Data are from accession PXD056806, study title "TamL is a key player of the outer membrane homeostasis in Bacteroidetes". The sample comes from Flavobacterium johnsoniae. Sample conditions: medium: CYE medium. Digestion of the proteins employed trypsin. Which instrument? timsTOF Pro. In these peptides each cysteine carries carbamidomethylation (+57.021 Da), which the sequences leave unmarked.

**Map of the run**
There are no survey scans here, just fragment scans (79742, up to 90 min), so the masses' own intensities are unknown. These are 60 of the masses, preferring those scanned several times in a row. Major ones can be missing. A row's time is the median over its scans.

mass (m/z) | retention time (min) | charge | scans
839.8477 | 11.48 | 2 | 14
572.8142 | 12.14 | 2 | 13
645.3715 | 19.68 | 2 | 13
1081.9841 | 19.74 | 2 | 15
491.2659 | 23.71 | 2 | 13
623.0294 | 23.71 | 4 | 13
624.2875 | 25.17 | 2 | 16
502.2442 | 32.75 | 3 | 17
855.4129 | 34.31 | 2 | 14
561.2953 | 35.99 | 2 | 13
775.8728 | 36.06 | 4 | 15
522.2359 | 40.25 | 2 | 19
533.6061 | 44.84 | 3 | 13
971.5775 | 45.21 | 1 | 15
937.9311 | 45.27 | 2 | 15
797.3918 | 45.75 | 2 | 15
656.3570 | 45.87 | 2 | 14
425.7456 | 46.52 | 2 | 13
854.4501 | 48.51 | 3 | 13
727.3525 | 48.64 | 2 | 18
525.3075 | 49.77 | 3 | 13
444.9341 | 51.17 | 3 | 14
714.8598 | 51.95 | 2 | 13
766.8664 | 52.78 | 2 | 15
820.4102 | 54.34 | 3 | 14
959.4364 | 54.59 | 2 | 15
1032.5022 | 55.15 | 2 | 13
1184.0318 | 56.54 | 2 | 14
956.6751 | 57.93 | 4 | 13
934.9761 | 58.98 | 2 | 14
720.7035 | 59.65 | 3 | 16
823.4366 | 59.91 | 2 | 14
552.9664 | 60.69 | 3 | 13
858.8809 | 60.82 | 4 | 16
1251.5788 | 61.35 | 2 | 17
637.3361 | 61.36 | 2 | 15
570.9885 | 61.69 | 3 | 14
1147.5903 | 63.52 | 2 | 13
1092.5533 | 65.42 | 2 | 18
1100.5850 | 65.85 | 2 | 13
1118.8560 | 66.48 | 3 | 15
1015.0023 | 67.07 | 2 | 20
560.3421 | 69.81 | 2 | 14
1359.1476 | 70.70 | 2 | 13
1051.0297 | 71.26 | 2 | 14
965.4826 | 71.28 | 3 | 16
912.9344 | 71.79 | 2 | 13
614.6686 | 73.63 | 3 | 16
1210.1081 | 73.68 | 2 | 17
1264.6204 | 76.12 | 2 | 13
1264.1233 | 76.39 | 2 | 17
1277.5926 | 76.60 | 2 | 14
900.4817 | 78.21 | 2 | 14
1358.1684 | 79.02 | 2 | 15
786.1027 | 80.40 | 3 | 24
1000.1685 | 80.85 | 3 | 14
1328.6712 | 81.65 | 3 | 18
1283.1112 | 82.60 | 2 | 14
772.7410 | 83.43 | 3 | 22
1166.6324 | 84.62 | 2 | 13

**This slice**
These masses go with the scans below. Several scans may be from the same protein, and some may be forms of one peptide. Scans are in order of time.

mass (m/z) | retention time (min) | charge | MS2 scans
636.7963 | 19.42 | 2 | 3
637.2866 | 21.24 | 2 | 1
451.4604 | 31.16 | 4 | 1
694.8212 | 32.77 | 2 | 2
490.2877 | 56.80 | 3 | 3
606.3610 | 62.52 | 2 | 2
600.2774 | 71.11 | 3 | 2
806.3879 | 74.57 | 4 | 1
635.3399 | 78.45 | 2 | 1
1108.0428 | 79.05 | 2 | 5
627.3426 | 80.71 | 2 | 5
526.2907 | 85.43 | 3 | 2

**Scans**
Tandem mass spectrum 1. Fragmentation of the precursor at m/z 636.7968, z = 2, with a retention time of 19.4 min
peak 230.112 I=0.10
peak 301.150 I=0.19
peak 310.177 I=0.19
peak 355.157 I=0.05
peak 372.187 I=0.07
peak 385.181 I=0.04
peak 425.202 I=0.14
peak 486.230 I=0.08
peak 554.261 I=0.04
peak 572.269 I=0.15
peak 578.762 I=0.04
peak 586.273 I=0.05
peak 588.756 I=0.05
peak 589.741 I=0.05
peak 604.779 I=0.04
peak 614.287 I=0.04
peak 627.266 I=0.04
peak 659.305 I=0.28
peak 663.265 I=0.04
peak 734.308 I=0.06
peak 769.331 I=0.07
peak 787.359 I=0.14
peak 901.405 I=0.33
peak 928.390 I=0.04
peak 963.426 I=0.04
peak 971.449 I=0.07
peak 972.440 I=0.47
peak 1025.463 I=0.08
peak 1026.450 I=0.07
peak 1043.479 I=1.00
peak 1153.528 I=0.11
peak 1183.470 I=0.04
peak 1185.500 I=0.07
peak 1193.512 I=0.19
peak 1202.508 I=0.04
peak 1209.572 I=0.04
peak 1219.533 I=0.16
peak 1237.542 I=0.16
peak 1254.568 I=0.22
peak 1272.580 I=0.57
Interpreted peaks:
y2: 310.177
y3: 425.202
y4: 572.269
y5: 659.305
y6: 787.359
y7: 901.405
y8: 972.440
y9: 1043.479
y10^2+: 586.273
b2: 230.112
b3: 301.150
b4: 372.187
b5: 486.230
b6: 614.287
b9: 963.426
y4-H2O: 554.261
y6-H2O^2+: 385.181
y9-H2O: 1025.463
y9-NH3: 1026.450
y10-H2O: 1153.528
b4-NH3: 355.157
p: 1272.580
Interpretation: TQAANQSFDYK
Probability correct: 99%

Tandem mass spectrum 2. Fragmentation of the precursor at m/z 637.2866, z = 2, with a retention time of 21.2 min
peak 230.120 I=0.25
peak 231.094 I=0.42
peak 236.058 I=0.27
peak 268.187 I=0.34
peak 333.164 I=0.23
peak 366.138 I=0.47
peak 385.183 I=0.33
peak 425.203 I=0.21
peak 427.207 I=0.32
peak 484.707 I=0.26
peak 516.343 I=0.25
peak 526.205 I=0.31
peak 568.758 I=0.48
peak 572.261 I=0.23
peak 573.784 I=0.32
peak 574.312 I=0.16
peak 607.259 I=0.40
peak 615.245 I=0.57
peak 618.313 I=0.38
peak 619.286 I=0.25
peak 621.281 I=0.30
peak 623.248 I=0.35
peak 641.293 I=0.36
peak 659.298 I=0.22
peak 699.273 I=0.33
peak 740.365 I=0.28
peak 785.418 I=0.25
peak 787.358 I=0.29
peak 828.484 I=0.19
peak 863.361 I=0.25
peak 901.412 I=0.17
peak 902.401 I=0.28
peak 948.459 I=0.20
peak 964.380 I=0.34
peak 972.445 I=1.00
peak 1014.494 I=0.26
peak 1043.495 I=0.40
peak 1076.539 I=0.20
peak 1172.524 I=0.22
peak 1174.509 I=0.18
Compared with scan 1, the neutral mass is about 0.98 Da heavier. Shared peaks include scan 1's y3, y4, y5, y6, y7, y8 and y9. Shifted by that mass: scan 1's b2 to 231.094.
Interpreted peaks:
y3: 425.203
y4: 572.261
y5: 659.298
y6: 787.358
y7: 901.412
y8: 972.445
y9: 1043.495
y10: 1172.524
b2: 231.094
y5-H2O: 641.293
y6-H2O^2+: 385.183
Interpretation: TQ[Deamidated]AANQSFDYK
Probability correct: 99%

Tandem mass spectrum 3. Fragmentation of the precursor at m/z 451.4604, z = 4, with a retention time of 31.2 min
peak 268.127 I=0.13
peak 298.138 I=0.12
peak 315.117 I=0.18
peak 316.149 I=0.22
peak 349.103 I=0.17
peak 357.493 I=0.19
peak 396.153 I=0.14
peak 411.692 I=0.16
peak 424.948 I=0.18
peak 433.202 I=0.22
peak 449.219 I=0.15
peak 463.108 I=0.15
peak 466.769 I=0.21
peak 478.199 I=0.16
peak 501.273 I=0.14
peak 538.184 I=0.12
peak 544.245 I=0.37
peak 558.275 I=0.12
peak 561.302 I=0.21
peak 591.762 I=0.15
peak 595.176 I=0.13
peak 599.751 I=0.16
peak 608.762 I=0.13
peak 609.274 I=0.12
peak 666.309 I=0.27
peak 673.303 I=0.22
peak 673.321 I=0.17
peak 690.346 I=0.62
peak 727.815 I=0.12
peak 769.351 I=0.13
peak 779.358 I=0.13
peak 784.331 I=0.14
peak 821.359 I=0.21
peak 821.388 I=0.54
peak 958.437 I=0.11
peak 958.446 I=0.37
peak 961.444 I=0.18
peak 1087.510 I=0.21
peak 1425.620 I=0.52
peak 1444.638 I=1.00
Interpreted peaks:
y3: 433.202
y4: 561.302
y5: 690.346
y6: 821.388
y7: 958.437
y8^2+: 544.245
y9^2+: 608.762
y11: 1444.638
y12^2+: 779.358
y5-NH3: 673.321
y9-H2O^2+: 599.751
int(SLD-H2O): 298.138
int(SLD): 316.149
int(EEH): 396.153
Interpretation: ASSLDLEEHMEKEER
Probability correct: 99%

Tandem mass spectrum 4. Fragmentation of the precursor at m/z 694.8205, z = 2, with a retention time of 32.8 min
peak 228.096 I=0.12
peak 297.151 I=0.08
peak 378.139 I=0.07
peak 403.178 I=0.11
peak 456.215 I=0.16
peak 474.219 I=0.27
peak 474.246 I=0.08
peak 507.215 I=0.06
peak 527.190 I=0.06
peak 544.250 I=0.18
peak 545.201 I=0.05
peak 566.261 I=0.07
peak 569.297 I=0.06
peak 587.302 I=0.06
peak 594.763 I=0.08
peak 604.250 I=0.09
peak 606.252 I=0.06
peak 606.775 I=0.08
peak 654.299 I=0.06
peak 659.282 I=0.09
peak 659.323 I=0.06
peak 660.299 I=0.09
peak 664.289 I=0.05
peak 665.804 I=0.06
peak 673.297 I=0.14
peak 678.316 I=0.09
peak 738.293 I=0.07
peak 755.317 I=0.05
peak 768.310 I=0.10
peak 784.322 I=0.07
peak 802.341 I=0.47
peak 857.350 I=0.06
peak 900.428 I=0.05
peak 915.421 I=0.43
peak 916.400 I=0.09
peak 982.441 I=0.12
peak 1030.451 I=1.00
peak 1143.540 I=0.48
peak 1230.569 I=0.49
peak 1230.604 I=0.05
Interpreted peaks:
y4: 544.250
y5: 673.297
y6: 802.341
y7: 915.421
y8: 1030.451
y9: 1143.540
y10: 1230.569
b5: 474.219
b6: 587.302
b9: 982.441
y6-H2O: 784.322
y8-NH3^2+: 507.215
y10-H2O^2+: 606.775
b3-H2O: 228.096
b5-H2O: 456.215
b6-H2O: 569.297
int(EEHM): 527.190
Interpretation: ASSLDLEEHMEK
Probability correct: 99%

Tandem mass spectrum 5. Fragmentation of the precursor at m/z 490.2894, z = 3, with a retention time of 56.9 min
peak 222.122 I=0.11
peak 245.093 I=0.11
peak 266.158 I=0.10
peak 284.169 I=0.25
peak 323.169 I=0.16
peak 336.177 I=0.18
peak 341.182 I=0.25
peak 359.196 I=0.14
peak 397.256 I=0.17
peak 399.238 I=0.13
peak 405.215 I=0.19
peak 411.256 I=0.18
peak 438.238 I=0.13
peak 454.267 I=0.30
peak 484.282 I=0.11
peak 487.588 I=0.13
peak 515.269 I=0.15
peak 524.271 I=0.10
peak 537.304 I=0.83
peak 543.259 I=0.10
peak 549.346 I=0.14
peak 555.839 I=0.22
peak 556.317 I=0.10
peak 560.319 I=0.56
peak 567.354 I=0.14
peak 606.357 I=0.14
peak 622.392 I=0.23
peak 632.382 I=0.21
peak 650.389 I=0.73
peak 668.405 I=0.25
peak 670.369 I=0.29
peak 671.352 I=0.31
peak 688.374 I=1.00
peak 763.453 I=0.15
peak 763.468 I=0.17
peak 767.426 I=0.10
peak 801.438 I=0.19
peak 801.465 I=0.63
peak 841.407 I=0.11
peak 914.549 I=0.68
Interpreted peaks:
y2: 284.169
y3: 397.256
y4: 560.319
y5: 688.374
y6: 801.465
y7: 914.549
y9^2+: 555.839
y10^2+: 606.357
b3: 359.196
b6: 668.405
y5-NH3: 671.352
y5-NH3^2+: 336.177
b3-H2O: 341.182
b4-H2O: 438.238
b5-H2O: 537.304
b6-H2O: 650.389
b7-H2O: 763.468
p-H2O^3+: 484.282
int(LQY): 405.215
Interpretation: EKTPVLLQYLHK
Probability correct: 99%

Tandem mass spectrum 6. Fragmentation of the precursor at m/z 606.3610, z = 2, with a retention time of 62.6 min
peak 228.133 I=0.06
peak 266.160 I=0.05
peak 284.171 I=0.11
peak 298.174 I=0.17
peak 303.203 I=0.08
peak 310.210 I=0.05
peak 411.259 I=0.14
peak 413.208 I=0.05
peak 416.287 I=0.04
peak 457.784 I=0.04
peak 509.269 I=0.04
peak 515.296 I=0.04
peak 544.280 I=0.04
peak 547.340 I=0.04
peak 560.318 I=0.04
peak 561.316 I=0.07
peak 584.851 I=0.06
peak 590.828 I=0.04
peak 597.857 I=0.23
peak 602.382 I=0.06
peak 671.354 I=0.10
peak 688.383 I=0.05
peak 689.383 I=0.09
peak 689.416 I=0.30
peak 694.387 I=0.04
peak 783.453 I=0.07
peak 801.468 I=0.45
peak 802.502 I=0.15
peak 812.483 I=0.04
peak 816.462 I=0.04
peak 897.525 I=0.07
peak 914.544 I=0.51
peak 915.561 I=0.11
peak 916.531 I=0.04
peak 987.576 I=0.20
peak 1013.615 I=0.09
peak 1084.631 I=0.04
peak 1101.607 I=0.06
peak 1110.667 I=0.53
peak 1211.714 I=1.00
Against scan 5, the neutral mass is about 257.14 Da lighter. Shared peaks include that scan's y2, y4, y5, y6 and y7. Moved by the same mass: scan 5's b6 to 411.259 (b4 here).
Interpreted peaks:
y2: 284.171
y4: 560.318
y5: 688.383
y6: 801.468
y7: 914.544
y8: 1013.615
y9: 1110.667
b3: 298.174
b4: 411.259
y2-H2O: 266.160
y5-NH3: 671.354
y7-NH3: 897.525
p: 1211.714
int(PVL): 310.210
Interpretation: TPVLLQYLHK
Probability correct: 99%

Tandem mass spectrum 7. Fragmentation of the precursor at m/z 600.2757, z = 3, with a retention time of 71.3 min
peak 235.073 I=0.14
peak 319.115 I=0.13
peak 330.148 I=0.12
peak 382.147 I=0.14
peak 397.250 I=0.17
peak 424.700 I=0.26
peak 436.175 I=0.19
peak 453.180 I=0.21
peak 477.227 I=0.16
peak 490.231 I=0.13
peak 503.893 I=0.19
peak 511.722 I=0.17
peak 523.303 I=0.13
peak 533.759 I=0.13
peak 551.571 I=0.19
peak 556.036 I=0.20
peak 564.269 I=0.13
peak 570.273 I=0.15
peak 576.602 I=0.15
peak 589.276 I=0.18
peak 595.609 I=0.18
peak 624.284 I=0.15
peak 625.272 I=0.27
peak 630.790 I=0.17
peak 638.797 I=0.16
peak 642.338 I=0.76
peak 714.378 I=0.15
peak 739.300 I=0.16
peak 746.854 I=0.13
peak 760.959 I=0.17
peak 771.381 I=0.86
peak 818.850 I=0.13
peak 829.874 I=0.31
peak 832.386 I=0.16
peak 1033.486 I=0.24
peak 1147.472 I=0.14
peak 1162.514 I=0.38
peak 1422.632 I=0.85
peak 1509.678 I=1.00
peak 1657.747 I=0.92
Interpreted peaks:
y3: 397.250
y5: 642.338
y6: 771.381
y8: 1033.486
y9: 1162.514
y11: 1422.632
y12: 1509.678
y12^3+: 503.893
int(SM[Oxidation]): 235.073
int(AFSM[Oxidation]): 453.180
Interpretation: AAFSM[Oxidation]LEDFEMNLHK
Probability correct: 99%

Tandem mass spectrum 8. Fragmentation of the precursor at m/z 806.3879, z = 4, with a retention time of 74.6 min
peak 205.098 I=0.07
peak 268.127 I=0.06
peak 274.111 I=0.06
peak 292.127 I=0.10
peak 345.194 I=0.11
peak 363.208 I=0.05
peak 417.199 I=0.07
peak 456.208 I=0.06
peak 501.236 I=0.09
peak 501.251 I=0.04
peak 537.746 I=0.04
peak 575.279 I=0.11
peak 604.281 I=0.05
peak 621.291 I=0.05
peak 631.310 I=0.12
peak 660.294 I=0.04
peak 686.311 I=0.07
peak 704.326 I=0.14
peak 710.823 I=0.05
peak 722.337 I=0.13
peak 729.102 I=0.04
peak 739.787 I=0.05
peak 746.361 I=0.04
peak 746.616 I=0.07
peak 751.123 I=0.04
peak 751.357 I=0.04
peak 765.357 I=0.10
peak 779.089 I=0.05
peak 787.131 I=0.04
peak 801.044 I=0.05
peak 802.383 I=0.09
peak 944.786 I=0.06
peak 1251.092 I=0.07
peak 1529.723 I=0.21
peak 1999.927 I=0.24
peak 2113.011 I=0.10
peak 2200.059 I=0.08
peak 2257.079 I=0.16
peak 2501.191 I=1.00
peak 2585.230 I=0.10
Interpreted peaks:
y6: 631.310
y13: 1529.723
y13^2+: 765.357
y17: 1999.927
y18: 2113.011
y19: 2200.059
y20: 2257.079
y22: 2501.191
y22^2+: 1251.092
y25^3+: 944.786
b2: 205.098
b3: 292.127
b6: 621.291
b7: 722.337
y7-NH3: 751.357
y23-NH3: 2585.230
b7-H2O: 704.326
int(SVET): 417.199
Interpretation: GFSVETTPFGSIENQVIMMKEEHAAEGQR
Probability correct: 90%

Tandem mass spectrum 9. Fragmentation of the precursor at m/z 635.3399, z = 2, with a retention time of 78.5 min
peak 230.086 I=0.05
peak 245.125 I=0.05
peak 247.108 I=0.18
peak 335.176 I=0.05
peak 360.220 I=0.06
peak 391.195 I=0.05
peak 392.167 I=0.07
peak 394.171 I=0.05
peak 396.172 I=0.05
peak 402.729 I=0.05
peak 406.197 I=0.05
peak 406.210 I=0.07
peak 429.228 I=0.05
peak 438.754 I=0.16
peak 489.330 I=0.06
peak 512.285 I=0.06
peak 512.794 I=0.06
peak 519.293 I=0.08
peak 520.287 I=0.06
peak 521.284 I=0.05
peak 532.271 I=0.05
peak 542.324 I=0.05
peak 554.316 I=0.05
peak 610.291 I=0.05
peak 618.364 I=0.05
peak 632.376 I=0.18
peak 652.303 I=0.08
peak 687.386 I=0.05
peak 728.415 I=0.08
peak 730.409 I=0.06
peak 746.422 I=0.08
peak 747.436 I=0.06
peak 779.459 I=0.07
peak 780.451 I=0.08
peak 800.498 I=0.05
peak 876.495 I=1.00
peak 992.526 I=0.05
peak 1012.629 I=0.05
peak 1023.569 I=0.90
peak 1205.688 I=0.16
Interpreted peaks:
y3: 406.210
y4: 519.293
y5: 632.376
y6: 779.459
y7: 876.495
y7^2+: 438.754
y8: 1023.569
y8^2+: 512.285
b2: 247.108
b8: 992.526
b6-CH4SO: 687.386
int(FP): 245.125
Interpretation: VM[Oxidation]FPFIIQMK
Probability correct: 99%

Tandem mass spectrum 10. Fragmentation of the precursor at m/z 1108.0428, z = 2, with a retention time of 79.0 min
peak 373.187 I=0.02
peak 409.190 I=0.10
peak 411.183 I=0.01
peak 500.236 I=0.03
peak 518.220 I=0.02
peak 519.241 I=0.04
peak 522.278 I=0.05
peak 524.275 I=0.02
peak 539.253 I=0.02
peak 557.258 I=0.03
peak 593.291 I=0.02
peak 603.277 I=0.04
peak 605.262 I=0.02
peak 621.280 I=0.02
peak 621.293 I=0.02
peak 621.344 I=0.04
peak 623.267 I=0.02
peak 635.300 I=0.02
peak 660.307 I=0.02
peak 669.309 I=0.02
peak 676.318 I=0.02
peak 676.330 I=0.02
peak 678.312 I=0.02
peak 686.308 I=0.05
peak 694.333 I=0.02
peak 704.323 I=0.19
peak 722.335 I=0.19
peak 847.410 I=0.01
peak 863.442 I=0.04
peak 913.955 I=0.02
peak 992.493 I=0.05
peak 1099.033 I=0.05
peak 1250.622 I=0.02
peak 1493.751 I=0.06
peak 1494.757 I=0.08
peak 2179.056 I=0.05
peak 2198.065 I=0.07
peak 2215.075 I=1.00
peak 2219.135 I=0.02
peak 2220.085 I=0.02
Compared with scan 8, the neutral mass is about 1007.45 Da lighter. Shared peaks include scan 8's b6 and b7. Shifted by that mass: scan 8's y13 to 522.278 (y4 here), y17 to 992.493 (y8 here), y22 to 1493.751 (y13 here).
Interpreted peaks:
y3: 409.190
y4: 522.278
y5: 621.344
y7: 863.442
y8: 992.493
y13: 1493.751
b6: 621.293
b7: 722.335
b4-H2O: 373.187
b6-H2O: 603.277
b7-H2O: 704.323
a6: 593.291
p-H2O^2+: 1099.033
p: 2215.075
y13 isotope: 1494.757
Interpretation: GFSVETTPFGSIENQVIMMK
Probability correct: 90%

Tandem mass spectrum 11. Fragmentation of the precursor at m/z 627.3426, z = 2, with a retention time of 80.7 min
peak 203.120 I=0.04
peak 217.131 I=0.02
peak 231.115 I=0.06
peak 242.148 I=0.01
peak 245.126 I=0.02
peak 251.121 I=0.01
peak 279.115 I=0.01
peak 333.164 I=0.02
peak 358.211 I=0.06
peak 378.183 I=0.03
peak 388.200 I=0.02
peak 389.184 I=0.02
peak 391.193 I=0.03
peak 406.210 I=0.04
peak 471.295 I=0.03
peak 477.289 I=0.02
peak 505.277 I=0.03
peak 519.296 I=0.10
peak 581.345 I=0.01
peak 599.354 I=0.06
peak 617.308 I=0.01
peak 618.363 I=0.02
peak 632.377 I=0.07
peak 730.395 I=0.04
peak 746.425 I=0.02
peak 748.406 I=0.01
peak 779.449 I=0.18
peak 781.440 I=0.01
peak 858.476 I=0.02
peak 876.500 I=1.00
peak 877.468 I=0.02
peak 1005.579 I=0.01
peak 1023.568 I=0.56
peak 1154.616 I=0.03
Compared with scan 9, this peptide measures about 15.99 Da lighter. Recurring here: scan 9's y3, y4, y5, y6, y7 and y8. Shifted by that mass: that scan's b2 to 231.115.
Interpreted peaks:
y3: 406.210
y4: 519.296
y5: 632.377
y6: 779.449
y7: 876.500
y8: 1023.568
y9: 1154.616
b2: 231.115
b3: 378.183
y3-H2O: 388.200
y3-NH3: 389.184
a2: 203.120
int(FP-CO): 217.131
int(IQ): 242.148
int(FP): 245.126
int(MF-CO): 251.121
int(MF): 279.115
int(PFI): 358.211
int(PFII): 471.295
int(FPFI): 505.277
int(PFIIQ): 599.354
int(PFIIQM): 730.395
Interpretation: VMFPFIIQMK
Probability correct: 99%

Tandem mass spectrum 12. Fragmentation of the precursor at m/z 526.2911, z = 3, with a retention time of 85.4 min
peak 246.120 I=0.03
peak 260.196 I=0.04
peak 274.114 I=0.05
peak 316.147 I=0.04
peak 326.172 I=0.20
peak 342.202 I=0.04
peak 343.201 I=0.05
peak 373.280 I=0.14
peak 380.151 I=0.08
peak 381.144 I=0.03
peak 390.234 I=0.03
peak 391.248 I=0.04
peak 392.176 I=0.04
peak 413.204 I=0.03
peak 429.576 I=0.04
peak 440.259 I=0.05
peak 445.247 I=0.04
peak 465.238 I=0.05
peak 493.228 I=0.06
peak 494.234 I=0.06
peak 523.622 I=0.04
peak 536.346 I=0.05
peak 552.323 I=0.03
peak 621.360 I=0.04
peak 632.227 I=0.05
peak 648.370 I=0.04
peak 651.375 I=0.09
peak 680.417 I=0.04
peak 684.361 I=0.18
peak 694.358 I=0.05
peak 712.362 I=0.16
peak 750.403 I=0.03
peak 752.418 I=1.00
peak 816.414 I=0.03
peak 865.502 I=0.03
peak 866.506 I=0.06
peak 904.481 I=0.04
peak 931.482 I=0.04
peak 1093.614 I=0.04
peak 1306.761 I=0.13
Interpreted peaks:
y2: 260.196
y3: 373.280
y4: 536.346
y5: 651.375
y6: 752.418
y7: 865.502
y9: 1093.614
b2: 274.114
b6: 712.362
b6-H2O: 694.358
a2: 246.120
int(PLD): 326.172
int(LDL): 342.202
int(LTDY): 493.228
Interpretation: SWPLDLLTDYIIK
Probability correct: 99%

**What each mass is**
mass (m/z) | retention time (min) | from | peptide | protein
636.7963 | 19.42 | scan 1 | TQAANQSFDYK | Regulator of cell morphogenesis and NO signaling (A0A1M6ZMF3)
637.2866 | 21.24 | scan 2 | TQ[Deamidated]AANQSFDYK | Regulator of cell morphogenesis and NO signaling (A0A1M6ZMF3)
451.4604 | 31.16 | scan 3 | ASSLDLEEHMEKEER | Regulator of cell morphogenesis and NO signaling (A0A1M6ZMF3)
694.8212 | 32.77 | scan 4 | ASSLDLEEHMEK | Regulator of cell morphogenesis and NO signaling (A0A1M6ZMF3)
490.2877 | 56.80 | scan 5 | EKTPVLLQYLHK | Regulator of cell morphogenesis and NO signaling (A0A1M6ZMF3)
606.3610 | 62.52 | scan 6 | TPVLLQYLHK | Regulator of cell morphogenesis and NO signaling (A0A1M6ZMF3)
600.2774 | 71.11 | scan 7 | AAFSM[Oxidation]LEDFEMNLHK | Regulator of cell morphogenesis and NO signaling (A0A1M6ZMF3)
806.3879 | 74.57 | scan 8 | GFSVETTPFGSIENQVIMMKEEHAAEGQR | Regulator of cell morphogenesis and NO signaling (A0A1M6ZMF3)
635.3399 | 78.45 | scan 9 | VM[Oxidation]FPFIIQMK | Regulator of cell morphogenesis and NO signaling (A0A1M6ZMF3)
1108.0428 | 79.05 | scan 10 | GFSVETTPFGSIENQVIMMK | Regulator of cell morphogenesis and NO signaling (A0A1M6ZMF3)
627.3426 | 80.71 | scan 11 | VMFPFIIQMK | Regulator of cell morphogenesis and NO signaling (A0A1M6ZMF3)
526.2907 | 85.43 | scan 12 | SWPLDLLTDYIIK | Regulator of cell morphogenesis and NO signaling (A0A1M6ZMF3)

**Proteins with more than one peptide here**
- Scans 1, 2, 3, 4, 5, 6, 7, 8, 9, 10, 11 and 12: 10 peptides of Regulator of cell morphogenesis and NO signaling (SAMN05444388_11232, A0A1M6ZMF3). These scans cover residues 61-84, 92-103, 124-148, 154-182 and 205-219 of its 243 residues.